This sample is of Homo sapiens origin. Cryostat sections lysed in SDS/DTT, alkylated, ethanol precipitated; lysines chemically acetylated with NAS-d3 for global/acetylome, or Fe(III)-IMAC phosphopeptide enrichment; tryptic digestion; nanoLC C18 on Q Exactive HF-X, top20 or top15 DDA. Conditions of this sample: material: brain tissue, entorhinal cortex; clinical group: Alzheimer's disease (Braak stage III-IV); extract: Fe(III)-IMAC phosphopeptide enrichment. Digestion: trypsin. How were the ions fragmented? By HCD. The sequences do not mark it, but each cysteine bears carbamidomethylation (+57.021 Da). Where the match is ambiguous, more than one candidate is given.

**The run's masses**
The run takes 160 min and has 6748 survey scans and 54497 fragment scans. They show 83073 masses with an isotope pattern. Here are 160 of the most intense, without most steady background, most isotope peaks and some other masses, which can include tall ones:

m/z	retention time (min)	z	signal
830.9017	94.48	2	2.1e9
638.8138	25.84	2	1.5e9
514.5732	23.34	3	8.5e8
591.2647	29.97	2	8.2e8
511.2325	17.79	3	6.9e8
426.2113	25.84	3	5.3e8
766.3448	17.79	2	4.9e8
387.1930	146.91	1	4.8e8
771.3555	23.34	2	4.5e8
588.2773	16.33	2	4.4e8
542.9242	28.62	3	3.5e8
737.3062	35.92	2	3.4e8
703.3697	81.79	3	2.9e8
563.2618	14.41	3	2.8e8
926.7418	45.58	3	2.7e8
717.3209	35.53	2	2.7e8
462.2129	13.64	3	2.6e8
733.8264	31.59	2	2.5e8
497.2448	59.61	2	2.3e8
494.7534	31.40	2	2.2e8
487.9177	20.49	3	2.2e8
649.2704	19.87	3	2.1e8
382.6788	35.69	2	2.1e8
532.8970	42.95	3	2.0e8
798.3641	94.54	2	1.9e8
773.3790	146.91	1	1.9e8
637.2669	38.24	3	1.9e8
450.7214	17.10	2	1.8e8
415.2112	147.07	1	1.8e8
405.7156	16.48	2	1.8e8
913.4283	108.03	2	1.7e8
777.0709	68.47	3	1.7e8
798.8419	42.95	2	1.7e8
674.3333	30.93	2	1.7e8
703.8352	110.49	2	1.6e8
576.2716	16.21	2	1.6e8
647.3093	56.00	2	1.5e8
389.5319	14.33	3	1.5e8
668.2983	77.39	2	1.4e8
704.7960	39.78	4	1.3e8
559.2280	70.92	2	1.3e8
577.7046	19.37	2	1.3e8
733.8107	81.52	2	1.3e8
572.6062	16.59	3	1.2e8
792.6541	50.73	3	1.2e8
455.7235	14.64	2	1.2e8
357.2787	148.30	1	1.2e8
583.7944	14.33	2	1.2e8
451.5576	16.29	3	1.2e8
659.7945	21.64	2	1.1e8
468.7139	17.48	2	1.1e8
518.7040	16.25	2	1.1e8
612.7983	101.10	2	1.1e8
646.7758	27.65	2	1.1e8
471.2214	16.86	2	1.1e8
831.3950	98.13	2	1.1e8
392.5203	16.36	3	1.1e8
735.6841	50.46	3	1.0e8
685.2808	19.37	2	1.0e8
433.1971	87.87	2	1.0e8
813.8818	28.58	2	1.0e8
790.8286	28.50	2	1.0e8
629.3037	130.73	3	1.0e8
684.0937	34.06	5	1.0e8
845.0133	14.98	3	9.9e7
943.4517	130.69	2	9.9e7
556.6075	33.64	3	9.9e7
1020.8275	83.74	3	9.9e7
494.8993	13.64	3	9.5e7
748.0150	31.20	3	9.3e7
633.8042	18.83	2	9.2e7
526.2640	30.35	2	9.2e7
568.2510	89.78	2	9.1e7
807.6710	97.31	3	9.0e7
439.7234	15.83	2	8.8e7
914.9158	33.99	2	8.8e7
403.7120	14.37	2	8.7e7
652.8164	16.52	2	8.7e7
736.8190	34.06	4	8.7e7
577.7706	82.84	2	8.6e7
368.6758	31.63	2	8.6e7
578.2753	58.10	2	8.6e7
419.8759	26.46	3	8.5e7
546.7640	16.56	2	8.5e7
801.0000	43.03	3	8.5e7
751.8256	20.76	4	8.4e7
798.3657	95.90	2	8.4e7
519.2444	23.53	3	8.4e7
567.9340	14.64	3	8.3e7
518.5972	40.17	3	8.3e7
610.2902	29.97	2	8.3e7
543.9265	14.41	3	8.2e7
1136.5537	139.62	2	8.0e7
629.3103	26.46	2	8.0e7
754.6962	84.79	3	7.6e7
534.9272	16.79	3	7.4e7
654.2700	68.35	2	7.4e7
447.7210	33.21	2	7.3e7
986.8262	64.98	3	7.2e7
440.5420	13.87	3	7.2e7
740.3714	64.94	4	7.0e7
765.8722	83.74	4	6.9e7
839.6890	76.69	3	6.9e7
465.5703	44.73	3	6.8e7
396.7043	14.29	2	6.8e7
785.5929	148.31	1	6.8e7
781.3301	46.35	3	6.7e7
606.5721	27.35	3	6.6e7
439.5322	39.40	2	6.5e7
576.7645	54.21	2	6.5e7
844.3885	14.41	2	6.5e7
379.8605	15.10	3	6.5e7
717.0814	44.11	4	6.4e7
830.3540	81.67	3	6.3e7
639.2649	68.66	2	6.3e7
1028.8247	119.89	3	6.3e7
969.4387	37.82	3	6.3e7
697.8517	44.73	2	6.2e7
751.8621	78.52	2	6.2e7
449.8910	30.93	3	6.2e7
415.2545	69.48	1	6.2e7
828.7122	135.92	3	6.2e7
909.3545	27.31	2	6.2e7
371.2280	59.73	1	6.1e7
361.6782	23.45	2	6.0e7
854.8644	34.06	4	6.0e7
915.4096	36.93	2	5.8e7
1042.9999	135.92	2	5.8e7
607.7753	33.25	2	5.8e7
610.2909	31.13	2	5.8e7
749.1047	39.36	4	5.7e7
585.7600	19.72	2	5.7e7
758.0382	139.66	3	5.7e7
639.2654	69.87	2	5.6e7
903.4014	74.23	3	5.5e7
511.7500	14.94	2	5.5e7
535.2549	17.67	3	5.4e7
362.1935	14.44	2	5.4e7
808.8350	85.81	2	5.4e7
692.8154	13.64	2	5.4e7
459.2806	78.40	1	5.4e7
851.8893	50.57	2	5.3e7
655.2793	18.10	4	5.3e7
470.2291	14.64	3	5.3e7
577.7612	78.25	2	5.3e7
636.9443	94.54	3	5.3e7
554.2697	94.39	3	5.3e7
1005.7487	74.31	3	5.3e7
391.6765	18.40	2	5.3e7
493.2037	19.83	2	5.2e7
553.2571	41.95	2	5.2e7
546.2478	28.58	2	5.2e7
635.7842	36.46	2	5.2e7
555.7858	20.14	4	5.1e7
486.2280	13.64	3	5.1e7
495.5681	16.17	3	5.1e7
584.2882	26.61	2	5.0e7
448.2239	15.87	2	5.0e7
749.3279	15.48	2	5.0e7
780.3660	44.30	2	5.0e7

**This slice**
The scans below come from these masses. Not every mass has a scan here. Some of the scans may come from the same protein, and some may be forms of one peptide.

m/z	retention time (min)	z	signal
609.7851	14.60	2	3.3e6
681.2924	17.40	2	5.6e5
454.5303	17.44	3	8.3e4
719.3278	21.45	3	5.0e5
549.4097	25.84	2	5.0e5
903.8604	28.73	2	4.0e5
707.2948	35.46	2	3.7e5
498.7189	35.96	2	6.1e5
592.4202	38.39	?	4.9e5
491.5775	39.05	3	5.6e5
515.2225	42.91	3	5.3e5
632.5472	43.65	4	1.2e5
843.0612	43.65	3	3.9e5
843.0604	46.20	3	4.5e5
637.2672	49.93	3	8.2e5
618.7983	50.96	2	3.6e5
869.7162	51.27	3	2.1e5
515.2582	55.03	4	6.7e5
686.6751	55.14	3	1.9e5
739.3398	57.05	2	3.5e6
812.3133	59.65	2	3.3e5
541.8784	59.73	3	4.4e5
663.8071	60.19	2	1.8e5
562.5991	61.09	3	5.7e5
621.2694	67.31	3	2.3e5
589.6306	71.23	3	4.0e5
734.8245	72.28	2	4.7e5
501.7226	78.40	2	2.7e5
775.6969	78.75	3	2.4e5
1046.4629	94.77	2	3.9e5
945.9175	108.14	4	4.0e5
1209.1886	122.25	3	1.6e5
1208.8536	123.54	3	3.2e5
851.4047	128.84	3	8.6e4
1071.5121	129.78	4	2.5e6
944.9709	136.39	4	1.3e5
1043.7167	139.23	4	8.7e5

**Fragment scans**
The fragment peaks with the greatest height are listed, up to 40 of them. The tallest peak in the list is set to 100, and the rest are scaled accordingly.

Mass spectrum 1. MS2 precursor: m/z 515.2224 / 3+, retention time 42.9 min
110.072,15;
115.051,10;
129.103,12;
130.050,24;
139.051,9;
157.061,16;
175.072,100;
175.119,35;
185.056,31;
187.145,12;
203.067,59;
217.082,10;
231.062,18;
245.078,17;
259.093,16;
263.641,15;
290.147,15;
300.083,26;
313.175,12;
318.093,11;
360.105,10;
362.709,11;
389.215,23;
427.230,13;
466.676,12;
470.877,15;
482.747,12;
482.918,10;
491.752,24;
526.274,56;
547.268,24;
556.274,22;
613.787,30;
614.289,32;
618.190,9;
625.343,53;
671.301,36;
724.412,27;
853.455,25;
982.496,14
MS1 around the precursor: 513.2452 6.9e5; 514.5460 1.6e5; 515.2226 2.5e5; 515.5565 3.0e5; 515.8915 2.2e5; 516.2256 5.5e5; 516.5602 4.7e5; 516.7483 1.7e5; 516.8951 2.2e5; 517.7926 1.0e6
Fragment ions: imm H at 110.072, a2 at 175.072, y1 at 175.119, b2-H2O at 185.056, b2 at 203.067, int. DE-CO at 217.082, int. DD at 231.062, int. DE at 245.078, int. EE at 259.093, y4++ at 263.641, y2 at 290.147, b3-H2O at 300.083, y5++ at 313.175, b3 at 318.093, int. DDE at 360.105, y6++ at 362.709, y3 at 389.215, y7++ at 427.230, y8-H2O++ at 482.747, y8++ at 491.752, y4 at 526.274, y9-H2O++ at 547.268, y9++ at 556.274, y10++ at 613.787, y10++ isotope at 614.289, y5 at 625.343, y11++ at 671.301, y6 at 724.412, y7 at 853.455, y8 at 982.496
ID: DSDDEEEVVHVDR [near certain, 99%]

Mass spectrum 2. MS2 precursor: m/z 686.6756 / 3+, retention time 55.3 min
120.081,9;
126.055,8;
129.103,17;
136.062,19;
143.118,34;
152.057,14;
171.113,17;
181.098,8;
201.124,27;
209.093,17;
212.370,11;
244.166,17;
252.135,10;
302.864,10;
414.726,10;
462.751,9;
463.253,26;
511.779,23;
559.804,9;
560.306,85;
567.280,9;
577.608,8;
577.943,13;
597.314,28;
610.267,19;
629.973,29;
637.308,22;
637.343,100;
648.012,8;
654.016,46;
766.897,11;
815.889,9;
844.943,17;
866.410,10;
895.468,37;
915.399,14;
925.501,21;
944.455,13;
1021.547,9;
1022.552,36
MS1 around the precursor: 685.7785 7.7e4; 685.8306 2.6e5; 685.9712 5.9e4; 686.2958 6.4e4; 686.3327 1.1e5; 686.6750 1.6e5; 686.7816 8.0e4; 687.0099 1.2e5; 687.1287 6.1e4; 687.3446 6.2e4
Fragment ions: y1-H2O at 129.103, a2 at 143.118, b2 at 171.113, y2 at 244.166, y16+++ at 629.973, precursor-H3PO4+++ at 654.016, y13-H3PO4++ at 766.897, y13++ at 815.889, y15-H3PO4++ at 844.943, y16-H3PO4++ at 895.468, y16++ at 944.455
ID: GITGVEDKES[Phospho]WHGKPLPK [toss-up, 60%]

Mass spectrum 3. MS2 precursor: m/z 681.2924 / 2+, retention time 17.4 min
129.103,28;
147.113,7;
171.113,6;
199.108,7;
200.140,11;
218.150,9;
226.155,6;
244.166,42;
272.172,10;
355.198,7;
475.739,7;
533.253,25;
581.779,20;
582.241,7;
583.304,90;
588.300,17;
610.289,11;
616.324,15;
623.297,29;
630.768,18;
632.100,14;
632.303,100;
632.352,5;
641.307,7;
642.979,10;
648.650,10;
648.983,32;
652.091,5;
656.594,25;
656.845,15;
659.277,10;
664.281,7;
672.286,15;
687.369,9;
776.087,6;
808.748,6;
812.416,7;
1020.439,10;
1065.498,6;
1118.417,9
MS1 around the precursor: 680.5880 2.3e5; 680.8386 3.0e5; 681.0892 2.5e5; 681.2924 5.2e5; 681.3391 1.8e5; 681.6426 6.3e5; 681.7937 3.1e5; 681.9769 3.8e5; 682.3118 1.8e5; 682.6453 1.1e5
Fragment ions: y1-H2O at 129.103, y1 at 147.113, a2 at 171.113, b2 at 199.108, y2-H2O at 226.155, y2 at 244.166, y3-H2O at 355.198, y9-H3PO4++ at 475.739, y10-H3PO4++ at 533.253, y11-H3PO4++ at 581.779, y10++ at 582.241, y5 at 588.300, y11++ at 630.768, precursor-H3PO4++ at 632.303, precursor-H2O++ at 672.286, y6 at 687.369, b10-H3PO4 at 1020.439, y10-H3PO4 at 1065.498, b10 at 1118.417
ID: TPDS[Phospho]GHVSQEPK [near certain, 99%]

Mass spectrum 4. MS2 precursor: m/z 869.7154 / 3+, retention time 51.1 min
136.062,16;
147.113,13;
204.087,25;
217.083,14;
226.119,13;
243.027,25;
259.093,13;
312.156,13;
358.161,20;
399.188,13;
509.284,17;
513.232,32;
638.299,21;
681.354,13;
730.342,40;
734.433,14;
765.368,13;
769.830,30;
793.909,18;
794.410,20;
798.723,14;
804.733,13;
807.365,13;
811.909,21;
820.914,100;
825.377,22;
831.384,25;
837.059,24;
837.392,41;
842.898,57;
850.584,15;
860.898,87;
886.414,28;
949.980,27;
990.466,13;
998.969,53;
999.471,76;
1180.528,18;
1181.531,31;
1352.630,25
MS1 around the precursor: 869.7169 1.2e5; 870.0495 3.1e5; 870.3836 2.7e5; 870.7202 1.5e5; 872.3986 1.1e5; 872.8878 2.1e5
Fragment ions: y1 at 147.113, b2 at 217.083, b3-H2O at 312.156, b4-H3PO4 at 399.188, y4 at 509.284, b5-H3PO4 at 513.232, y10++ at 638.299, y12-H3PO4++ at 681.354, y12++ at 730.342, y6 at 734.433, y14-H3PO4++ at 793.909, y14-H3PO4++ isotope at 794.410, b8-H3PO4 at 825.377, precursor-H3PO4+++ at 837.059, precursor-H3PO4+++ isotope at 837.392, y14++ at 842.898, y15++ at 886.414, y17-H3PO4++ at 949.980, y17-NH3++ at 990.466, y17++ at 998.969, y17++ isotope at 999.471
ID: DTLS[Phospho]NPQSPQPSPYNS[Phospho]PKPQHK [likely, 80%] or DTLS[Phospho]NPQSPQPS[Phospho]PYNSPKPQHK [long shot, 5%]
The peaks do not settle the modification site.

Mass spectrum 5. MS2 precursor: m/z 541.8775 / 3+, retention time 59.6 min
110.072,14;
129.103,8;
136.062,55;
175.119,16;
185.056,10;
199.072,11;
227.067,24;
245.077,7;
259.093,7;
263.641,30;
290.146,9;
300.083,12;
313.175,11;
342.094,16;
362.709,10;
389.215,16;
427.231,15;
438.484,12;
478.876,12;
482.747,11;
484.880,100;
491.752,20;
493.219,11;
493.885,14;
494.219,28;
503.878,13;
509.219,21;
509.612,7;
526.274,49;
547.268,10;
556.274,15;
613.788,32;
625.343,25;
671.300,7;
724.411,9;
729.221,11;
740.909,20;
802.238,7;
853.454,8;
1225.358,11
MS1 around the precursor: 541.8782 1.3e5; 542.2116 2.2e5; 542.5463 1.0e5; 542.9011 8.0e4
Compared with scan 1, the neutral mass is about 79.97 Da heavier. Recurring here: scan 1's y6, y6++, y7, y7++, y8++, y9++, y10++ and y11++.
Fragment ions: imm H at 110.072, y1 at 175.119, b2-H3PO4 at 185.056, int. DE-H2O at 227.067, int. DE at 245.077, int. EE at 259.093, y4++ at 263.641, y2 at 290.146, b3-H3PO4 at 300.083, y5++ at 313.175, y6++ at 362.709, y3 at 389.215, y7++ at 427.231, y8-H2O++ at 482.747, y8++ at 491.752, precursor-H3PO4+++ at 509.219, y4 at 526.274, y9-H2O++ at 547.268, y9++ at 556.274, y10++ at 613.788, y5 at 625.343, y11++ at 671.300, y6 at 724.411, b7-H3PO4 at 802.238, y7 at 853.454
ID: DS[Phospho]DDEEEVVHVDR [near certain, 99%]

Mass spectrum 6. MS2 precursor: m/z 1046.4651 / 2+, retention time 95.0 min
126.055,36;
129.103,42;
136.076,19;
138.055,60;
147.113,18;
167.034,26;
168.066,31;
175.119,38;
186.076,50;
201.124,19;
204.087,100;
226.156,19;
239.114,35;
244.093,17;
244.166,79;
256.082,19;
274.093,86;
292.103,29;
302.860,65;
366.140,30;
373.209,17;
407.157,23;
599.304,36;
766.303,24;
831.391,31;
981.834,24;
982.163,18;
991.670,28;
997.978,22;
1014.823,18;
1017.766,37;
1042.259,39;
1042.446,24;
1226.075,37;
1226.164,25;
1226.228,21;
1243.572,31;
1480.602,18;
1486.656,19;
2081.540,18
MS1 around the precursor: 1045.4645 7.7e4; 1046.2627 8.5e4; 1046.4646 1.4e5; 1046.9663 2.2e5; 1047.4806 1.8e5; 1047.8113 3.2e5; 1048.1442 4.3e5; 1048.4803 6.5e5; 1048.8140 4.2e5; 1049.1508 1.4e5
Fragment ions: y1-H2O at 129.103, imm Y at 136.076, y1 at 147.113, b2 at 201.124, y2-H2O at 226.156, y2 at 244.166, y3 at 373.209, int. NEY at 407.157, y5 at 599.304, y6 at 766.303, y7-H3PO4 at 831.391, y8 at 1042.446
ID: VTNEYNESLLYS[Phospho]PEEPK [near certain, 99%]

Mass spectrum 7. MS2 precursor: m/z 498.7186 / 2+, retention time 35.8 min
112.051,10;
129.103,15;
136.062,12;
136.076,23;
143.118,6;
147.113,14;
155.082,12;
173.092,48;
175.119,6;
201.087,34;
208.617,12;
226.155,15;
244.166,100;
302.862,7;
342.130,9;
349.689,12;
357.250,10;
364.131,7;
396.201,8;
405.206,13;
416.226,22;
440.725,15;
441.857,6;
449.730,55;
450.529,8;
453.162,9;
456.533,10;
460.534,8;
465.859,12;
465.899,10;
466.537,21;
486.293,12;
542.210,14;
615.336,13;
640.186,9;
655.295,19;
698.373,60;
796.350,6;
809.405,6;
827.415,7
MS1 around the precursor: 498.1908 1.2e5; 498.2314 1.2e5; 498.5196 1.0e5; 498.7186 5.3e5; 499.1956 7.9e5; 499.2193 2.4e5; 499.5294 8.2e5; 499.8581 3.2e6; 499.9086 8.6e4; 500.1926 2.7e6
Fragment ions: y1-H2O at 129.103, y1 at 147.113, a2 at 173.092, b2 at 201.087, y2-H2O at 226.155, y2 at 244.166, y6-H3PO4++ at 349.689, y3 at 357.250, precursor-H3PO4++ at 449.730, y4 at 486.293, b5-H3PO4 at 542.210, y5 at 615.336, b5 at 640.186, b6-H3PO4 at 655.295, y6-H3PO4 at 698.373, y6 at 796.350, y7-H3PO4 at 827.415
ID: AET[Phospho]EEIPK [near certain, 99%]

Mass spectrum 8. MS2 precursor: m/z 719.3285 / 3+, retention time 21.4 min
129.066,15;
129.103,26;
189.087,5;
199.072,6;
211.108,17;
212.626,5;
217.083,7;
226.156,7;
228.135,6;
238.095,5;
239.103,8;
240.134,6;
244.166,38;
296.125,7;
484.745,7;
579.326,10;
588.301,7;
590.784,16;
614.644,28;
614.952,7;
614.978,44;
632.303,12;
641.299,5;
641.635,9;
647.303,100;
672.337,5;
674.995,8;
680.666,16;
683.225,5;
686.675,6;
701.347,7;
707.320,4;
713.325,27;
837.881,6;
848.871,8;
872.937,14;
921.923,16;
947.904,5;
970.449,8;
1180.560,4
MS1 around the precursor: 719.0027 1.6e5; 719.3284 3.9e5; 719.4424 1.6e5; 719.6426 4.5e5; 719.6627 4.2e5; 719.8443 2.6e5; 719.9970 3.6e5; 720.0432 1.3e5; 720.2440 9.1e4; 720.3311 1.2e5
Fragment ions: y1-H2O at 129.103, a2 at 189.087, b2-H2O at 199.072, b2 at 217.083, y2-H2O at 226.156, y2 at 244.166, b3-H2O at 296.125, y9++ at 484.745, int. PPAGQK at 579.326, y5 at 588.301, y11++ at 590.784, y17+++ at 614.952, y12-H3PO4++ at 632.303, y18+++ at 647.303, precursor-H3PO4+++ at 686.675, precursor-H2O+++ at 713.325, y15++ at 837.881, y17-H3PO4++ at 872.937, y17++ at 921.923, b18-H2O++ at 947.904, y18++ at 970.449, y11 at 1180.560
ID: ESPPAGQKT[Phospho]PDSGHVSQEPK [very likely, 90%]

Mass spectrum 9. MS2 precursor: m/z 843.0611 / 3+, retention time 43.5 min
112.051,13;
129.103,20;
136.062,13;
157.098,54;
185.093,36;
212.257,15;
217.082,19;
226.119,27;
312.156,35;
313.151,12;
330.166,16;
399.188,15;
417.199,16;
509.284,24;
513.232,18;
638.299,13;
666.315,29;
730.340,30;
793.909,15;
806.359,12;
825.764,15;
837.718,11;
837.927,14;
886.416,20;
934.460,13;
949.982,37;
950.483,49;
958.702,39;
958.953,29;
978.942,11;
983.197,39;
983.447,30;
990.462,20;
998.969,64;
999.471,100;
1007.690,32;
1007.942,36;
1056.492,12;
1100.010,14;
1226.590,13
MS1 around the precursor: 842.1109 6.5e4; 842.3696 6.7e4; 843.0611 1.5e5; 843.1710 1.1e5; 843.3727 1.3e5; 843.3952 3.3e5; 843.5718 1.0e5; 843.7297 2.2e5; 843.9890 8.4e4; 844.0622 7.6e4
Fragment ions: y1-H2O at 129.103, b2 at 217.082, b3-H2O at 312.156, int. PQS at 313.151, b3 at 330.166, b4-H2O at 399.188, b4 at 417.199, y4 at 509.284, b5-H2O at 513.232, y10++ at 638.299, y12++ at 730.340, y14-H3PO4++ at 793.909, y15++ at 886.416, y17-H3PO4++ at 949.982, y17-H3PO4++ isotope at 950.483, y17-NH3++ at 990.462, y17++ at 998.969, y17++ isotope at 999.471
ID: DTLSNPQSPQPSPYNS[Phospho]PKPQHK [very likely, 85%]

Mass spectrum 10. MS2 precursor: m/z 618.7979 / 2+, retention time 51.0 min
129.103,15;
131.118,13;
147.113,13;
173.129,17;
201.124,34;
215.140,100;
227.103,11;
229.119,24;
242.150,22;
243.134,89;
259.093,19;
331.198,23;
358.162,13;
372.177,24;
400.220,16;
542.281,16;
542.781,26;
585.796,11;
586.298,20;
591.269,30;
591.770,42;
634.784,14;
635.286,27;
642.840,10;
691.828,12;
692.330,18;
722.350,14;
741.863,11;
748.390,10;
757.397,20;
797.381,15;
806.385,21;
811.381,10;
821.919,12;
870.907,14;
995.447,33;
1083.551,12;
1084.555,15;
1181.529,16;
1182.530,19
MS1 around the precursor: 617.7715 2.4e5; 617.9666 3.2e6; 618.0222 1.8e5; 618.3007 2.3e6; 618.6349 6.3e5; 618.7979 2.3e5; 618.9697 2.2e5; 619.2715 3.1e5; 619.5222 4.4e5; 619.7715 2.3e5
Fragment ions: y1-H2O at 129.103, y1 at 147.113, b2 at 242.150, b4 at 400.220, y6 at 722.350, y9 at 995.447
ID: LQTGDPTS[Phospho]PIK [likely, 75%] or LQTGDPT[Phospho]SPIK [long shot, 10%]
The peaks do not settle the modification site.

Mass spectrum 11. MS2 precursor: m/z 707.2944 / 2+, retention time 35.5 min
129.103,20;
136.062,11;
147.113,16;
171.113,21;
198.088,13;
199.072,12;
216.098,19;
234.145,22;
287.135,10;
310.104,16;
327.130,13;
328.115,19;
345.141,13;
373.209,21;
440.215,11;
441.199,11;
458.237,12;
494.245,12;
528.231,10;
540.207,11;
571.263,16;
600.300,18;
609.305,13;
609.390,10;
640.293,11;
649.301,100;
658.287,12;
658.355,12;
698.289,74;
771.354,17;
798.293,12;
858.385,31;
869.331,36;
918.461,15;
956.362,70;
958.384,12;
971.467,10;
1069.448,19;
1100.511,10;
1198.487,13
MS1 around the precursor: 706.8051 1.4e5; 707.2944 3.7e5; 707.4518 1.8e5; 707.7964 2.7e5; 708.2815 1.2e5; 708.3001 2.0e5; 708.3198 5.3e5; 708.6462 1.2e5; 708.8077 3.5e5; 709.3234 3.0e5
Fragment ions: y1-H2O at 129.103, y1 at 147.113, b2-H2O at 198.088, b2-NH3 at 199.072, b2 at 216.098, b3-H2O at 327.130, b3-NH3 at 328.115, b3 at 345.141, y3 at 373.209, b4-H2O at 440.215, b4-NH3 at 441.199, b5-NH3 at 528.231, y4 at 540.207, precursor-H2O++ at 698.289, y7-H3PO4 at 771.354, y6 at 798.293, y8-H3PO4 at 858.385, y7 at 869.331, y8 at 956.362, y9-H3PO4 at 971.467, y9 at 1069.448, y10-H3PO4 at 1100.511, y10 at 1198.487
ID: QSELSAEES[Phospho]PEK [near certain, 99%]

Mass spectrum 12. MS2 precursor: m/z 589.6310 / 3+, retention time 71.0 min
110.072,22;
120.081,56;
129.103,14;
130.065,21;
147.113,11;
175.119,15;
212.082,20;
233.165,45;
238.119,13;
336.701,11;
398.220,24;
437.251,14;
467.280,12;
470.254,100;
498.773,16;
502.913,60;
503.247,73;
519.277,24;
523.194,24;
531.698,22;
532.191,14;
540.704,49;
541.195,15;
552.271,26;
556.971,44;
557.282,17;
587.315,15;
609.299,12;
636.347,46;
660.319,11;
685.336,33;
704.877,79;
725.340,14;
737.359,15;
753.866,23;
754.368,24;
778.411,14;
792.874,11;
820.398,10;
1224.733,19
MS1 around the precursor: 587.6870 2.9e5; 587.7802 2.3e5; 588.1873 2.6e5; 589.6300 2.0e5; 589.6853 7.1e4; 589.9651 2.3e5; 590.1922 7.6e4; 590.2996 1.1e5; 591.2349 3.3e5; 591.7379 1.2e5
Fragment ions: imm H at 110.072, imm F at 120.081, y1 at 175.119, a2 at 233.165, b3 at 398.220, y3 at 437.251, y12+++ at 502.913, y12+++ isotope at 503.247, precursor-H3PO4+++ at 556.971, y5 at 609.299, y11-H3PO4++ at 636.347, y11++ at 685.336, y12-H3PO4++ at 704.877, y6 at 737.359, y12++ at 753.866, y12++ isotope at 754.368, y13-H3PO4++ at 778.411, y7-H3PO4 at 820.398
ID: LFHVRPVT[Phospho]QGDVYR [near certain, 99%]

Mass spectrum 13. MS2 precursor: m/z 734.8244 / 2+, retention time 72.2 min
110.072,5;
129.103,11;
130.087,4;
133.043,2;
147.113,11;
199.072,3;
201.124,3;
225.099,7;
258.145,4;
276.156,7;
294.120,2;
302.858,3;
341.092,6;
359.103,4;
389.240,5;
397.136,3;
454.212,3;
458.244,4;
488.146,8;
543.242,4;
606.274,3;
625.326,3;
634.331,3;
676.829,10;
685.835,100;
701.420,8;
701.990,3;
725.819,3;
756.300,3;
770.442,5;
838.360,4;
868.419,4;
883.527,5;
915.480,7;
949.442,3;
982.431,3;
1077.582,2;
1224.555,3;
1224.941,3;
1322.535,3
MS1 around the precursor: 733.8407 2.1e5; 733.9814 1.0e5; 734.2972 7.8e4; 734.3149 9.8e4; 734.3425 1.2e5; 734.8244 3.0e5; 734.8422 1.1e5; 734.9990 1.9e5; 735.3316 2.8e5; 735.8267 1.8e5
Fragment ions: y1-H2O at 129.103, y1-NH3 at 130.087, imm C(cam) at 133.043, y1 at 147.113, b2 at 199.072, y2-H2O at 258.145, y2 at 276.156, b3-H2O at 341.092, b3 at 359.103, y3 at 389.240, b4 at 488.146, precursor-H3PO4++ at 685.835, y6 at 701.420, precursor-H2O++ at 725.819, y7-H3PO4 at 770.442, y7 at 868.419, y8-H3PO4 at 883.527, b9-H3PO4 at 982.431, b11-H3PO4 at 1224.555, b11 at 1322.535
ID: [Gln->pyro-Glu]-QSCELS[Phospho]PSKLEK [near certain, 99%]

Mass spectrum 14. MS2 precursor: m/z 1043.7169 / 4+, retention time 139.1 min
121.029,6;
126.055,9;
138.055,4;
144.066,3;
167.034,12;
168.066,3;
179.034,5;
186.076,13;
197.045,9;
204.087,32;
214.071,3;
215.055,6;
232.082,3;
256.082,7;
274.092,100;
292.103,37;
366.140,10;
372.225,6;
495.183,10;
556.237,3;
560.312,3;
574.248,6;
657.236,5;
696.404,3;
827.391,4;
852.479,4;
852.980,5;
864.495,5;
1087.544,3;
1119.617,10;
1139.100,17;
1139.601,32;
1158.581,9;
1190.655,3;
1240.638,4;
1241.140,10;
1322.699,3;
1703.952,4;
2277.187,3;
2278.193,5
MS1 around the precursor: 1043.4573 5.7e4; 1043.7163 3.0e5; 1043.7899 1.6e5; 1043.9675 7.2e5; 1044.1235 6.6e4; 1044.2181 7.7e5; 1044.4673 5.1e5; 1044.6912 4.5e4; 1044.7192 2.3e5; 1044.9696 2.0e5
Fragment ions: nothing assigned
ID: unassigned

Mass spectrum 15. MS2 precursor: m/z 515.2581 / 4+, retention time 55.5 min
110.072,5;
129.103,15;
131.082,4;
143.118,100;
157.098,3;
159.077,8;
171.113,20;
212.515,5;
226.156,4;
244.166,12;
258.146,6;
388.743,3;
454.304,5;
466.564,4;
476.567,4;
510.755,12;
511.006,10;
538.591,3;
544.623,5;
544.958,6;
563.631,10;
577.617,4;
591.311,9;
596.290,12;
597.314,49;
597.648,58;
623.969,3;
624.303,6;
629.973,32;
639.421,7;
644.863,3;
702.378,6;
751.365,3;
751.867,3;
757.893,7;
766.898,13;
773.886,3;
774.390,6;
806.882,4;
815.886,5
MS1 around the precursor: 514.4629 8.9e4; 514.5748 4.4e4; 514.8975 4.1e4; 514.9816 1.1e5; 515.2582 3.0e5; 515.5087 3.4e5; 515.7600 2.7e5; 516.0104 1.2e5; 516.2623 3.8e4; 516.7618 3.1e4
Fragment ions: imm H at 110.072, y1-H2O at 129.103, int. TG-CO at 131.082, a2 at 143.118, int. GV at 157.098, int. TG at 159.077, b2 at 171.113, y2-H2O at 226.156, y2 at 244.166, int. KE at 258.146, y7++ at 388.743, y4 at 454.304, precursor-H2O++++ at 510.755, precursor-NH3++++ at 511.006, y15+++ at 596.290, y16+++ at 629.973, y6 at 639.421, y11-H3PO4++ at 644.863, y12-H3PO4++ at 702.378, y12++ at 751.365, y12++ isotope at 751.867, y13-H3PO4++ at 766.898, y13-H2O++ at 806.882, y13++ at 815.886
ID: GITGVEDKES[Phospho]WHGKPLPK [near certain, 99%]

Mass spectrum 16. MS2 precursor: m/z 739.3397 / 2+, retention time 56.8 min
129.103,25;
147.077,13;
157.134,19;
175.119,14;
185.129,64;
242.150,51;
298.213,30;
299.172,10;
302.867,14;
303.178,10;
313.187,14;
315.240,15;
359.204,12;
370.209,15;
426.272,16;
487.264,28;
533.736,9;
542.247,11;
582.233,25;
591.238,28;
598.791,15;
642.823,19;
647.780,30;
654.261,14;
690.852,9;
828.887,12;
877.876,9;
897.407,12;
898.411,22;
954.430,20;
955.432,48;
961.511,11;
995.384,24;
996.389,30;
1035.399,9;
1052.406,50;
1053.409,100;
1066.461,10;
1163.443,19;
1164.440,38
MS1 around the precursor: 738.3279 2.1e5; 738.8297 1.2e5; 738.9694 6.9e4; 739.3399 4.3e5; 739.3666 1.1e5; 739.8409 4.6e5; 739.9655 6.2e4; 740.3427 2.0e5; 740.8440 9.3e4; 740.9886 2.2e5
Fragment ions: y1 at 147.077, a2 at 157.134, b2 at 185.129, b3 at 298.213, int. IQG at 299.172, y2 at 303.178, int. AIQ at 313.187, int. AIQG at 370.209, b4 at 426.272, y4 at 487.264, y5 at 654.261, y8-H3PO4 at 897.407, y9-H3PO4 at 954.430, y8 at 995.384, y9 at 1052.406, y10-NH3 at 1163.443
ID: LAIQGPEDS[Phospho]PSRQ [near certain, 98%]

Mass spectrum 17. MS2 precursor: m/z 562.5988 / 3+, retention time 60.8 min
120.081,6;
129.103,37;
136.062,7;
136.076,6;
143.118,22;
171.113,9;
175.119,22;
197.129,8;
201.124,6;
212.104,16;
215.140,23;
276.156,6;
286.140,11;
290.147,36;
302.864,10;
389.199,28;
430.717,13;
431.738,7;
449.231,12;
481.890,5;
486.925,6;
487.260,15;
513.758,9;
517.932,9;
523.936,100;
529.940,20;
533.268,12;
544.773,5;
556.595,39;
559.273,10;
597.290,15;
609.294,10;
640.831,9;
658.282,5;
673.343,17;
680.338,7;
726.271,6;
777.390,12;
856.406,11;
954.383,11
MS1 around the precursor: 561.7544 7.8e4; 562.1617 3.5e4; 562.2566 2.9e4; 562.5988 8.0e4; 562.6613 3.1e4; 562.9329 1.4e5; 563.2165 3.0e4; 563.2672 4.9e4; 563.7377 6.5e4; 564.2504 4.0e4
Fragment ions: imm F at 120.081, y1 at 175.119, a2 at 215.140, y2 at 290.147, y6++ at 389.199, y7-H3PO4++ at 430.717, y11+++ at 481.890, y8-H3PO4++ at 487.260, precursor-H3PO4+++ at 529.940, y4 at 533.268, y9-H3PO4++ at 544.773, precursor-H2O+++ at 556.595, b5-H2O at 597.290, y10-H3PO4++ at 609.294, y10++ at 658.282, y11-H3PO4++ at 673.343, y5 at 680.338, y6 at 777.390
ID: ELKEDLT[Phospho]PFKDDR [near certain, 99%]

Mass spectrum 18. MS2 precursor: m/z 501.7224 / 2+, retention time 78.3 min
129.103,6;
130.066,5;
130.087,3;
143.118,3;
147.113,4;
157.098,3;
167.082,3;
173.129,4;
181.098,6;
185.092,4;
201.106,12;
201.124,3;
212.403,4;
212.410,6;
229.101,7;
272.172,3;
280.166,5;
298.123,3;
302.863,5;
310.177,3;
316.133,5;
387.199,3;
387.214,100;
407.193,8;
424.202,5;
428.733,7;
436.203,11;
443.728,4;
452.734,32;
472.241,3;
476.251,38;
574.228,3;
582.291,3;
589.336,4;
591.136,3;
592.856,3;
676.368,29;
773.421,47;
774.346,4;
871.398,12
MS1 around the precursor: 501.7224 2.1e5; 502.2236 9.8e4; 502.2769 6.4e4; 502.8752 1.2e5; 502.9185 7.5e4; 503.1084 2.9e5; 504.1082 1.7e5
Fragment ions: y1-H2O at 129.103, y1-NH3 at 130.087, y1 at 147.113, int. PS-CO at 157.098, int. PS-H2O at 167.082, int. SL-CO at 173.129, int. PS at 185.092, a2 at 201.106, int. SL at 201.124, b2 at 229.101, b3-H2O at 298.123, y2 at 310.177, b3 at 316.133, y7-H3PO4++ at 387.214, y7++ at 436.203, precursor-H3PO4++ at 452.734, y4-H3PO4 at 476.251, y4 at 574.228, y5-H3PO4 at 589.336, y6-H3PO4 at 676.368, y7-H3PO4 at 773.421, y6 at 774.346, y7 at 871.398
ID: MPSLPS[Phospho]YK [near certain, 99%]

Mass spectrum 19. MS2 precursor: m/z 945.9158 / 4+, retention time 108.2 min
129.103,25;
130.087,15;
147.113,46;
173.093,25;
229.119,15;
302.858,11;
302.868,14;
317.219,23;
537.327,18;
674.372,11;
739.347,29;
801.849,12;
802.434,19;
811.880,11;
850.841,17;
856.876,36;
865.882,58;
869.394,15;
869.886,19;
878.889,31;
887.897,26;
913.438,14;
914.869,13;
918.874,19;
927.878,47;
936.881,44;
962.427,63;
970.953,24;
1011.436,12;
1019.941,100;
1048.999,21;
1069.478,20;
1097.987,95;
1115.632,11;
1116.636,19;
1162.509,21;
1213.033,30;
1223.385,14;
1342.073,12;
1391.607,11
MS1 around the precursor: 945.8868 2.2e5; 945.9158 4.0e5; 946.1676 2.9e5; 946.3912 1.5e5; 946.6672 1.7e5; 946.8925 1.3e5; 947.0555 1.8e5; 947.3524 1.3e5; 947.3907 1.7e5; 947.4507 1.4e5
Fragment ions: int. VE at 229.119, y4 at 537.327, y15++ at 811.880, y16++ at 869.394, y18-H3PO4++ at 913.438, y18++ at 962.427, y19-H3PO4++ at 970.953, y19-NH3++ at 1011.436, y19++ at 1019.941, y21-H3PO4++ at 1048.999, y20++ at 1069.478, y21++ at 1097.987, y22++ at 1162.509, y23++ at 1213.033, y25++ at 1342.073, y26++ at 1391.607
ID: SSSSASSFASVVEETEGVDGEDTGLESVSSSGT[Phospho]PHKR as its M+1 isotope [long shot, 25%] or SSSSASSFASVVEETEGVDGEDTGLESVS[Phospho]SSGTPHKR as its M+1 isotope [long shot, 20%] or SSSSASSFASVVEETEGVDGEDTGLES[Phospho]VSSSGTPHKR as its M+1 isotope [long shot, 15%] or SSSSASSFASVVEETEGVDGEDTGLESVSSS[Phospho]GTPHKR as its M+1 isotope [long shot, 15%]
The peaks do not settle the modification site.

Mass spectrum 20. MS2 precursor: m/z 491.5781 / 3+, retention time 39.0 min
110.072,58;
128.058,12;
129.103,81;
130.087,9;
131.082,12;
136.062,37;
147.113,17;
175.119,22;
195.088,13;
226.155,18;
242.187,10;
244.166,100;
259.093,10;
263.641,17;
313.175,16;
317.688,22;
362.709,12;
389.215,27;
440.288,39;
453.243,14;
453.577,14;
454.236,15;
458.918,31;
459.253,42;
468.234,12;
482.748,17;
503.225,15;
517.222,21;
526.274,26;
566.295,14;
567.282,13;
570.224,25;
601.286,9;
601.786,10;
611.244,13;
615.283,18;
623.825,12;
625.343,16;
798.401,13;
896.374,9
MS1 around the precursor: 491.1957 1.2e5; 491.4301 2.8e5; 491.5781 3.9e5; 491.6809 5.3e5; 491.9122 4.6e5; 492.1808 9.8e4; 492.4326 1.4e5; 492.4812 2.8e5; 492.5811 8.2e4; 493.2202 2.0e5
Fragment ions: imm H at 110.072, y1-H2O at 129.103, y1-NH3 at 130.087, y1 at 147.113, int. GH at 195.088, y2-H2O at 226.155, b2 at 242.187, y2 at 244.166, y6++ at 317.688, y4 at 440.288, precursor-H3PO4+++ at 458.918, precursor-H3PO4+++ isotope at 459.253, b9-H3PO4++ at 468.234, b9++ at 517.222, b11-H3PO4++ at 566.295, y11-H3PO4++ at 567.282, b5 at 611.244, b11++ at 615.283, y12-H3PO4++ at 623.825, b8-H3PO4 at 798.401, b8 at 896.374
ID: KIS[Phospho]SDLDGHPVPK [toss-up, 55%] or KISS[Phospho]DLDGHPVPK [toss-up, 40%]
The peaks do not settle the modification site.

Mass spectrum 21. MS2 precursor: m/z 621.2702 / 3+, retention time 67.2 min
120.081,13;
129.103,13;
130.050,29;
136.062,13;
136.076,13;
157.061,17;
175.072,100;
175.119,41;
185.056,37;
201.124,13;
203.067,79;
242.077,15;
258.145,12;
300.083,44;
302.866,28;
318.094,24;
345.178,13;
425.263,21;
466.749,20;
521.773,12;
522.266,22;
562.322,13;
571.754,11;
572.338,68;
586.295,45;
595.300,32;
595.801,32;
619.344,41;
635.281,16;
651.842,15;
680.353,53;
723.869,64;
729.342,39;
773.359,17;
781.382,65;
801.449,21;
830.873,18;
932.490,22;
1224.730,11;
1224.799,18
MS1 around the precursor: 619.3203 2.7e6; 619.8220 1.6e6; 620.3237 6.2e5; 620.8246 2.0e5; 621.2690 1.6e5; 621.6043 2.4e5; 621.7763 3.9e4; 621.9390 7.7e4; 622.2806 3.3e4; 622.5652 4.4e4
Fragment ions: a2 at 175.072, y1 at 175.119, b2-H2O at 185.056, b2 at 203.067, int. SGL at 258.145, b3-H2O at 300.083, b3 at 318.094, y3 at 425.263, y8-H3PO4++ at 466.749, y4 at 562.322, y10-H3PO4++ at 595.300, y10-H3PO4++ isotope at 595.801, y5 at 619.344, y10-H2O++ at 635.281, y11-H3PO4++ at 651.842, y12-H3PO4++ at 680.353, y13-H3PO4++ at 723.869, y12++ at 729.342, y14-H3PO4++ at 781.382, y7-H3PO4 at 801.449, y8-H3PO4 at 932.490
ID: DSDSGLEQMS[Phospho]IGHHIR [near certain, 99%]

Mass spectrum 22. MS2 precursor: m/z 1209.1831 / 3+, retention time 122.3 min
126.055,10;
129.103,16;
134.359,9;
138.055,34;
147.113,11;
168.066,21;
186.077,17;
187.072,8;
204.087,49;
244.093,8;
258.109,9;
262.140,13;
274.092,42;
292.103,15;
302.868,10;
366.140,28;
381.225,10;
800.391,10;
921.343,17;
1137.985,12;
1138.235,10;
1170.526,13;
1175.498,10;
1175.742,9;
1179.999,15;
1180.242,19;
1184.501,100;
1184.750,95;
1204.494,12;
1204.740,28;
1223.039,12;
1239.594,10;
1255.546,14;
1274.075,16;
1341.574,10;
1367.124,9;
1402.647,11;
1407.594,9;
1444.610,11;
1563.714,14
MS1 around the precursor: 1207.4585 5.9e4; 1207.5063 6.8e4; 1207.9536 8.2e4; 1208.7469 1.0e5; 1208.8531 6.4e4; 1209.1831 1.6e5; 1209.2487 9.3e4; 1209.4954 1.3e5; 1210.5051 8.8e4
Fragment ions: y1-H2O at 129.103, y1 at 147.113, b3-H2O at 244.093, y3 at 381.225, y8 at 800.391
ID: SSSSASSFASVVEETEGVDGEDTGLES[Phospho]VSSSGTPHK as its M+2 isotope [long shot, 20%] or S[Phospho]SSSASSFASVVEETEGVDGEDTGLESVSSSGTPHK as its M+2 isotope [long shot, 5%]
The peaks do not settle the modification site.

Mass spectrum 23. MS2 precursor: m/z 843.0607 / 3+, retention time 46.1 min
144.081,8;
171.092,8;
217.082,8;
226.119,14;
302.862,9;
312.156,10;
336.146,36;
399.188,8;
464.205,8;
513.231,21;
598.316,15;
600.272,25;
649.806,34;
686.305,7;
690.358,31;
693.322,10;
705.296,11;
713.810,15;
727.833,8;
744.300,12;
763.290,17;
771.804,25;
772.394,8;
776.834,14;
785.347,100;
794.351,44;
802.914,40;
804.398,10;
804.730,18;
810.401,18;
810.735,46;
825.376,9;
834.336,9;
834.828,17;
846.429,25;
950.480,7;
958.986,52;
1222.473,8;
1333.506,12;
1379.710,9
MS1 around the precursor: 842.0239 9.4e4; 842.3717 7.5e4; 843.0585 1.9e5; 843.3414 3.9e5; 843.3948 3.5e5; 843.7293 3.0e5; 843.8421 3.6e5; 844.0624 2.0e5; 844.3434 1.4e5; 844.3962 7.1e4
Fragment ions: b2 at 217.082, b3-H2O at 312.156, b4-H3PO4 at 399.188, b5-H3PO4 at 513.231, y10++ at 598.316, y12++ at 690.358, y14++ at 802.914, precursor-H3PO4+++ at 810.401, precursor-H3PO4+++ isotope at 810.735, b8-H3PO4 at 825.376, y15++ at 846.429, y17-NH3++ at 950.480, y17++ at 958.986, y12 at 1379.710
ID: DTLS[Phospho]NPQSPQPSPYNSPKPQHK [very likely, 85%]

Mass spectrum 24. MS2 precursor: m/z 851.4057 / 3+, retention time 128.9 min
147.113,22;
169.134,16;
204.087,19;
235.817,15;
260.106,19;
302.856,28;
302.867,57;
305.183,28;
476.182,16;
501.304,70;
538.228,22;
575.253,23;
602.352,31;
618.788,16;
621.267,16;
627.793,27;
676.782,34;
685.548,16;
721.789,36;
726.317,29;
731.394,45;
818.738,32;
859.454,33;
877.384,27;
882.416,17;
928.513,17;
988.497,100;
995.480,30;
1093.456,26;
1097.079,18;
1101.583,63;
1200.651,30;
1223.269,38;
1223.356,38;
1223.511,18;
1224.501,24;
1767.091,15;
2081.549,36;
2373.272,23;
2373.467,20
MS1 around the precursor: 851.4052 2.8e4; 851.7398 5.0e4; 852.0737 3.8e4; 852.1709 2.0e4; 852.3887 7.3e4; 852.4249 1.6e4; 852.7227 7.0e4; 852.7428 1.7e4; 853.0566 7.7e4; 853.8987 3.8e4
Fragment ions: y1 at 147.113, int. MQ at 260.106, y3 at 305.183, int. SEMQ at 476.182, y5 at 501.304, b10-H2O++ at 538.228, y6 at 602.352, b12-H3PO4++ at 627.793, b12++ at 676.782, b13++ at 726.317, y7 at 731.394, y8 at 859.454, b8 at 877.384, y9 at 988.497, b10-H3PO4 at 995.480, b10 at 1093.456, y10 at 1101.583, y11 at 1200.651, b11 at 1224.501
ID: SSVSHS[Phospho]VLSEMQVIEQETPVSAK [long shot, 35%] or S[Phospho]SVSHSVLSEMQVIEQETPVSAK [long shot, 25%] or SSVS[Phospho]HSVLSEMQVIEQETPVSAK [long shot, 20%] or SS[Phospho]VSHSVLSEMQVIEQETPVSAK [long shot, 15%]
The peaks do not settle the modification site.

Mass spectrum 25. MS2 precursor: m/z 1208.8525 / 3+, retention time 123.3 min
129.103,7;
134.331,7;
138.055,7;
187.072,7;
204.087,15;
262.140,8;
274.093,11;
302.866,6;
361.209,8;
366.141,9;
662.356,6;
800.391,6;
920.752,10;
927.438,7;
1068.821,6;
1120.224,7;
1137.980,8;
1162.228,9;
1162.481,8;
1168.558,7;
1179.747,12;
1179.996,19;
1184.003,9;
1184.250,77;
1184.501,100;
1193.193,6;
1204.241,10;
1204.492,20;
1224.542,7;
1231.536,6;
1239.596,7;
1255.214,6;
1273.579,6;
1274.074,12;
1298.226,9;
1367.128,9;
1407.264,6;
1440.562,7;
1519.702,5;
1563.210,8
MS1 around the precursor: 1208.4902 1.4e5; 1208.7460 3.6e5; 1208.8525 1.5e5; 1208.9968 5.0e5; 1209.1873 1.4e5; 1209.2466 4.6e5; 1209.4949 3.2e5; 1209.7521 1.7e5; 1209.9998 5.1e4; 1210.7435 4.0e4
Fragment ions: y1-H2O at 129.103, y8 at 800.391, y25++ at 1273.579, y25++ isotope at 1274.074
ID: S[Phospho]SSSASSFASVVEETEGVDGEDTGLESVSSSGTPHK as its M+1 isotope [long shot, 15%] or SSSSAS[Phospho]SFASVVEETEGVDGEDTGLESVSSSGTPHK as its M+1 isotope [long shot, 5%] or SSSSASS[Phospho]FASVVEETEGVDGEDTGLESVSSSGTPHK as its M+1 isotope [long shot, 5%] or SSSS[Phospho]ASSFASVVEETEGVDGEDTGLESVSSSGTPHK as its M+1 isotope [long shot, 5%]
The peaks do not settle the modification site.

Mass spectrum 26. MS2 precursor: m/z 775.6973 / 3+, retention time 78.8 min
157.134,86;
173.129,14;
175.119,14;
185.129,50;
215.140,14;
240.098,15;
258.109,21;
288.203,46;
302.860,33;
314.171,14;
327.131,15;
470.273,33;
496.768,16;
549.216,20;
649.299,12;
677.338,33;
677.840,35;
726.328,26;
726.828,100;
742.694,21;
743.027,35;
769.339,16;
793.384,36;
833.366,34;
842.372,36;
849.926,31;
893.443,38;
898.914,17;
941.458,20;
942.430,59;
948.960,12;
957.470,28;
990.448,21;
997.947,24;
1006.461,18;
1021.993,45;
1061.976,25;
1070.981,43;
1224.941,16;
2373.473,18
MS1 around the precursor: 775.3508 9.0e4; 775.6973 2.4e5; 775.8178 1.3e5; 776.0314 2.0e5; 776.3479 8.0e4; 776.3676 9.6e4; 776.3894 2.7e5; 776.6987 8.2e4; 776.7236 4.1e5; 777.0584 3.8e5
Fragment ions: a2 at 157.134, y1 at 175.119, b2 at 185.129, int. EQ-H2O at 240.098, int. EQ at 258.109, y2 at 288.203, b3 at 314.171, y11++ at 649.299, y13-NH3++ at 769.339, y14-H3PO4++ at 793.384, y14-H2O++ at 833.366, y14++ at 842.372, y15-H3PO4++ at 849.926, y16-H3PO4++ at 893.443, y15++ at 898.914, y16++ at 942.430, y17-H3PO4++ at 957.470, y17-NH3++ at 997.947, y17++ at 1006.461, y18-H3PO4++ at 1021.993, y18-H2O++ at 1061.976, y18++ at 1070.981
ID: AIEQSIEQEEGLNRSS[Phospho]ADLR [toss-up, 45%] or AIEQSIEQEEGLNRS[Phospho]SADLR [toss-up, 40%]
The peaks do not settle the modification site.

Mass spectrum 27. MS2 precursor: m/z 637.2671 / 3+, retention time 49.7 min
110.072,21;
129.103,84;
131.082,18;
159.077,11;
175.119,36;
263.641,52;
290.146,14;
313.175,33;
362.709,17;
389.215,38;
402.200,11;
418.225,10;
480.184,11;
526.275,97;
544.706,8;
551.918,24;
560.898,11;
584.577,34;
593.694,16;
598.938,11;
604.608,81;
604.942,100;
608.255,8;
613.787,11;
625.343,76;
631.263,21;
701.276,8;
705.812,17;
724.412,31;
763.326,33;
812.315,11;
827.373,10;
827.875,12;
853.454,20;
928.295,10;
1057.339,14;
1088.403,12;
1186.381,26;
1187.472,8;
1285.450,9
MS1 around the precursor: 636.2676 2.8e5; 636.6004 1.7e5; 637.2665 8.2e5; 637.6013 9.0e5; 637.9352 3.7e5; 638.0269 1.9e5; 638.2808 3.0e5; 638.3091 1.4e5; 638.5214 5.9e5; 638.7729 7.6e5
Compared with scan 5, the neutral mass is about 286.17 Da heavier. The peaks in common include that scan's y4, y4++, y5, y5++, y6, y6++, y7 and y10++.
Fragment ions: imm H at 110.072, a2 at 131.082, b2 at 159.077, y1 at 175.119, y4++ at 263.641, y2 at 290.146, y5++ at 313.175, y6++ at 362.709, y3 at 389.215, b4 at 402.200, y7-H2O++ at 418.225, b9-H3PO4++ at 480.184, y4 at 526.275, b10-H3PO4++ at 544.706, y14+++ at 584.577, b10++ at 593.694, precursor-H3PO4+++ at 604.608, precursor-H3PO4+++ isotope at 604.942, y15+++ at 608.255, y10++ at 613.787, y5 at 625.343, precursor-H2O+++ at 631.263, b7-H3PO4 at 701.276, y12-H3PO4++ at 705.812, y6 at 724.412, y13-H3PO4++ at 763.326, y13++ at 812.315, y14-H3PO4++ at 827.373, y14-H3PO4++ isotope at 827.875, y7 at 853.454, b8 at 928.295, b9 at 1057.339, b10-H3PO4 at 1088.403, b10 at 1186.381, b11-H3PO4 at 1187.472, b11 at 1285.450
ID: SAKDS[Phospho]DDEEEVVHVDR [near certain, 99%]

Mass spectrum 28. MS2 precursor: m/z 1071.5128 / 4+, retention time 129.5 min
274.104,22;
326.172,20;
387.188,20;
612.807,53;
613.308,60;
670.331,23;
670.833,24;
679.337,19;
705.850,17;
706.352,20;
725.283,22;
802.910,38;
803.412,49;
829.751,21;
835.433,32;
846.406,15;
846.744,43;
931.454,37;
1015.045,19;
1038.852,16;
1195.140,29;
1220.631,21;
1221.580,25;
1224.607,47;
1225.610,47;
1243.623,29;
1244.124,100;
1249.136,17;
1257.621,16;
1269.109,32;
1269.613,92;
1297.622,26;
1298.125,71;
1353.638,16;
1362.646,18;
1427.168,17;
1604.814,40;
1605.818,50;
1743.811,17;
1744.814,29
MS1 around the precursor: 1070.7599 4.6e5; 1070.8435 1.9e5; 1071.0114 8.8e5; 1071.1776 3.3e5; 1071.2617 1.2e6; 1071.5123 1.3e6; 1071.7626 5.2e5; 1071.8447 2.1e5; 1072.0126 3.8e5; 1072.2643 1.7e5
Fragment ions: nothing assigned
ID: unidentified

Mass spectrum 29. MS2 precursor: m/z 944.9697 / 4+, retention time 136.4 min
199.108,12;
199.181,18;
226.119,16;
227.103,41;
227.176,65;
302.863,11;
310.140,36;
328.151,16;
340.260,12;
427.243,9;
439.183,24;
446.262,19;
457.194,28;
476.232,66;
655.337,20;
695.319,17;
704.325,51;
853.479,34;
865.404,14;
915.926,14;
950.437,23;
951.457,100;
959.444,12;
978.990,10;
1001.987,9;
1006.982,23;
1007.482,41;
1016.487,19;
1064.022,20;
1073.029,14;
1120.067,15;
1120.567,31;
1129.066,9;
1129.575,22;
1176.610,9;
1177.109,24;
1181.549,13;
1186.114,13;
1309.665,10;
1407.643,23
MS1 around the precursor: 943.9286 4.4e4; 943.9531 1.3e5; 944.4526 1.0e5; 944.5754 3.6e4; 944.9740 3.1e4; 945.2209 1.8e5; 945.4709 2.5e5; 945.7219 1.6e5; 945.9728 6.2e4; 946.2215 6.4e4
Fragment ions: int. PT at 199.108, a2 at 199.181, int. PQ at 226.119, int. PE at 227.103, b2 at 227.176, int. PET-H2O at 310.140, int. PET at 328.151, b3 at 340.260, y8-H3PO4++ at 427.243, y4 at 446.262, int. PETE at 457.194, y8++ at 476.232, y12-H3PO4++ at 655.337, y12-H2O++ at 695.319, y12++ at 704.325, y8-H3PO4 at 853.479, y8 at 951.457, b20-H2O++ at 1120.067, b20-NH3++ at 1120.567, b20++ at 1129.066, b20++ isotope at 1129.575, b21-H2O++ at 1176.610, b21-NH3++ at 1177.109, y10 at 1181.549, y12-H3PO4 at 1309.665, y12 at 1407.643
ID: ILLPQFGGYWIEGTNHEITSIPETEPLQS[Phospho]PTTK [toss-up, 60%]

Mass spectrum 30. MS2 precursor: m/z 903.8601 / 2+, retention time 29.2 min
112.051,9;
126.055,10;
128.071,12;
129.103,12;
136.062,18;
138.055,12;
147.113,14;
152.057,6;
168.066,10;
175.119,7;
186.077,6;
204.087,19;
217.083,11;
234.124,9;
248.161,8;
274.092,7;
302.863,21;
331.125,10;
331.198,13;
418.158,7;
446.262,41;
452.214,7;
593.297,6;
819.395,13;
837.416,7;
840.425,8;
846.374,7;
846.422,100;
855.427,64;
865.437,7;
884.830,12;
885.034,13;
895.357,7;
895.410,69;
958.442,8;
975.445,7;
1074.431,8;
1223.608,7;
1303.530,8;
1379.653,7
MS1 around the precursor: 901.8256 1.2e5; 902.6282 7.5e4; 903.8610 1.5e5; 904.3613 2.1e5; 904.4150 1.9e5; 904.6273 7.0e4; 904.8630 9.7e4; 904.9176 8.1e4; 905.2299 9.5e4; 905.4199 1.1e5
Fragment ions: y1-H2O at 129.103, y1 at 147.113, b2 at 217.083, y2 at 248.161, b3 at 331.125, y3-H2O at 331.198, b4 at 418.158, y4 at 446.262, y5 at 593.297, y7 at 819.395, y9-H3PO4 at 975.445
ID: SENSSTQSS[Phospho]PEM[Oxidation]PTTK [likely, 65%] or SENSSTQS[Phospho]SPEM[Oxidation]PTTK [long shot, 25%]
The peaks do not settle the modification site.

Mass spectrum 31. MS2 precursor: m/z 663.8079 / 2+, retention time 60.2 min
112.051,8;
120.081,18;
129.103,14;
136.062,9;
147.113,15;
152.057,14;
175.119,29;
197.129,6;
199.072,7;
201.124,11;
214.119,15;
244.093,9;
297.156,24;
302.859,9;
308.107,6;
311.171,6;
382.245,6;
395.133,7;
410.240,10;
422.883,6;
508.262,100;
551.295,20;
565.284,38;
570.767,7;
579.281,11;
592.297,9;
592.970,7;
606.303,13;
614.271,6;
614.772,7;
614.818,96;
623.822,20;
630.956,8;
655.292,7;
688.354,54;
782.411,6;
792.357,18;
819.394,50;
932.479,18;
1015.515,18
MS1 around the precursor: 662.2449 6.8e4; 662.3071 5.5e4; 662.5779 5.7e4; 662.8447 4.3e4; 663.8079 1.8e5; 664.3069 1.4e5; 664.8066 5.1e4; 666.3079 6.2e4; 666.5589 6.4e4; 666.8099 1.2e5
Fragment ions: y1 at 175.119, b2 at 214.119, b3-H3PO4 at 297.156, b3 at 395.133, b4-H3PO4 at 410.240, y8-H3PO4++ at 508.262, y4 at 551.295, y9-H3PO4++ at 565.284, y9++ at 614.271, y9++ isotope at 614.772, precursor-H3PO4++ at 614.818, precursor-NH3++ at 655.292, y5 at 688.354, y6 at 819.394, y7 at 932.479, y8-H3PO4 at 1015.515
ID: VNT[Phospho]LMHYNVR [near certain, 99%]

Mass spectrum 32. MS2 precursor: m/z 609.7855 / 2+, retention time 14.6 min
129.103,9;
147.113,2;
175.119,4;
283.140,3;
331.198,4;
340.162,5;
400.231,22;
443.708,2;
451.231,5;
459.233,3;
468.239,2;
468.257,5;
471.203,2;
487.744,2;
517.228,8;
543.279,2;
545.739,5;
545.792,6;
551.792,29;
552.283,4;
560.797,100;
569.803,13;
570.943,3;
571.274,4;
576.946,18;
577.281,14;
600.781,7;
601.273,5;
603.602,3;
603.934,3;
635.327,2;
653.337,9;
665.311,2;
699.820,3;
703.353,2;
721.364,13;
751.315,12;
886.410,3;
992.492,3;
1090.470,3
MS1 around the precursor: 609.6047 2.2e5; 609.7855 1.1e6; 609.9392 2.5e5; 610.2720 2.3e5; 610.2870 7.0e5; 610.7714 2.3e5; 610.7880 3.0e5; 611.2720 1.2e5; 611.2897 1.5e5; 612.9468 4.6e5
Fragment ions: y1 at 175.119, int. PGQ at 283.140, int. GPGQ at 340.162, y3 at 400.231, b5-NH3 at 451.231, y9-H3PO4++ at 468.239, b5 at 468.257, y9++ at 517.228, y10++ at 545.739, precursor-H3PO4++ at 560.797, precursor-H2O++ at 600.781, precursor-NH3++ at 601.273, y6-H3PO4 at 653.337, b8-H3PO4 at 721.364, y6 at 751.315, y10-H3PO4 at 992.492, y10 at 1090.470
ID: KGPGQPSS[Phospho]PQR [very likely, 90%] or KGPGQPS[Phospho]SPQR [long shot, 5%]
The peaks do not settle the modification site.

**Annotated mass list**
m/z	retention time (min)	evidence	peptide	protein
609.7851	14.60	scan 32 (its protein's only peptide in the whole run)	KGPGQPSS[Phospho]PQR (site uncertain)	CD2BP2 (rests on one peptide)
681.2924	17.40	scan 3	TPDS[Phospho]GHVSQEPK	RAP1GAP
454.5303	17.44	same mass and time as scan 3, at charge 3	TPDS[Phospho]GHVSQEPK	RAP1GAP
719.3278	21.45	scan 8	ESPPAGQKT[Phospho]PDSGHVSQEPK	RAP1GAP
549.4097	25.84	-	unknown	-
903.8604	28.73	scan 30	SENSSTQSS[Phospho]PEM[Oxidation]PTTK (site uncertain)	RAP1GAP
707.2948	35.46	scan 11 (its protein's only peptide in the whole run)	QSELSAEES[Phospho]PEK	CCDC93 (rests on one peptide)
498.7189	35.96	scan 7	AET[Phospho]EEIPK	ROCK1
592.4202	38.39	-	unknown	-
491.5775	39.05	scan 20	KIS[Phospho]SDLDGHPVPK (site uncertain)	TKT
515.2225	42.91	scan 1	DSDDEEEVVHVDR	STX1B
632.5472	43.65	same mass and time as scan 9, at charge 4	DTLSNPQSPQPSPYNS[Phospho]PKPQHK	NEDD4L
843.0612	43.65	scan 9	DTLSNPQSPQPSPYNS[Phospho]PKPQHK	NEDD4L
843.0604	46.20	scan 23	DTLS[Phospho]NPQSPQPSPYNSPKPQHK	NEDD4L
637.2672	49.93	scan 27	SAKDS[Phospho]DDEEEVVHVDR	STX1B
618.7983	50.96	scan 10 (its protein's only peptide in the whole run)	LQTGDPTS[Phospho]PIK (site uncertain)	MTUS2 (rests on one peptide)
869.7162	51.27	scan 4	DTLS[Phospho]NPQSPQPSPYNS[Phospho]PKPQHK (site uncertain)	NEDD4L
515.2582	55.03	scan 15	GITGVEDKES[Phospho]WHGKPLPK	TKT
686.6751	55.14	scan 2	GITGVEDKES[Phospho]WHGKPLPK (uncertain)	TKT, if the peptide is right
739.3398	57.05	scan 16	LAIQGPEDS[Phospho]PSRQ	MLF2
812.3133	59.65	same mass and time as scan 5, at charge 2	DS[Phospho]DDEEEVVHVDR	STX1B
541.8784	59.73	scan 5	DS[Phospho]DDEEEVVHVDR	STX1B
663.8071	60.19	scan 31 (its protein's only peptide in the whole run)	VNT[Phospho]LMHYNVR	PLXNB2 (rests on one peptide)
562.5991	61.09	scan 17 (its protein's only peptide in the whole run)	ELKEDLT[Phospho]PFKDDR	TMEM181 (rests on one peptide)
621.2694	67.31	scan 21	DSDSGLEQMS[Phospho]IGHHIR	MLF2
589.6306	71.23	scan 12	LFHVRPVT[Phospho]QGDVYR	ROCK1
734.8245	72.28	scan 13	[Gln->pyro-Glu]-QSCELS[Phospho]PSKLEK	RASA1
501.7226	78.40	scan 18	MPSLPS[Phospho]YK	TKT
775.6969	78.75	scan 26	AIEQSIEQEEGLNRSS[Phospho]ADLR (site uncertain)	STX1B
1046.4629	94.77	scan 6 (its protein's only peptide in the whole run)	VTNEYNESLLYS[Phospho]PEEPK	NADK2 (rests on one peptide)
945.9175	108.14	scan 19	SSSSASSFASVVEETEGVDGEDTGLESVSSSGT[Phospho]PHKR as its M+1 isotope (only a guess)	RAP1GAP, if the peptide is right
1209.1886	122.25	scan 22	SSSSASSFASVVEETEGVDGEDTGLES[Phospho]VSSSGTPHK as its M+2 isotope (only a guess)	RAP1GAP, if the peptide is right
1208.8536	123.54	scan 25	S[Phospho]SSSASSFASVVEETEGVDGEDTGLESVSSSGTPHK as its M+1 isotope (only a guess)	RAP1GAP, if the peptide is right
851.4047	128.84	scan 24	SSVSHS[Phospho]VLSEMQVIEQETPVSAK (site uncertain)	ARFGAP2
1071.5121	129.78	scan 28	unknown	-
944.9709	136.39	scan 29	ILLPQFGGYWIEGTNHEITSIPETEPLQS[Phospho]PTTK (uncertain)	RAP1GAP, if the peptide is right
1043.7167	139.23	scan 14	unknown	-

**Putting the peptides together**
- Scans 1, 5, 26 and 27: 3 peptides of Syntaxin-1B (STX1B, P61266). These scans cover residues 10-25 and 94-113 of its 288 residues.
- Scans 3, 8 and 30: 3 peptides of Rap1 GTPase-activating protein 1 (RAP1GAP, P47736). These scans cover residues 514-549 of its 663 residues. Scans 19, 22, 25 and 29 may belong here too.
- Scans 7 and 12: 2 peptides of Rho-associated protein kinase 1 (ROCK1, Q13464). These scans cover residues 1173-1194 of its 1354 residues.
- Scans 15, 18 and 20: 3 peptides of Transketolase (TKT, P29401). These scans cover residues 102-114, 247-264 and 303-310 of its 623 residues. Scan 2 may belong here too.
- Scans 16 and 21: 2 peptides of Myeloid leukemia factor 2 (MLF2, Q15773). These scans cover residues 143-158 and 230-242 of its 248 residues.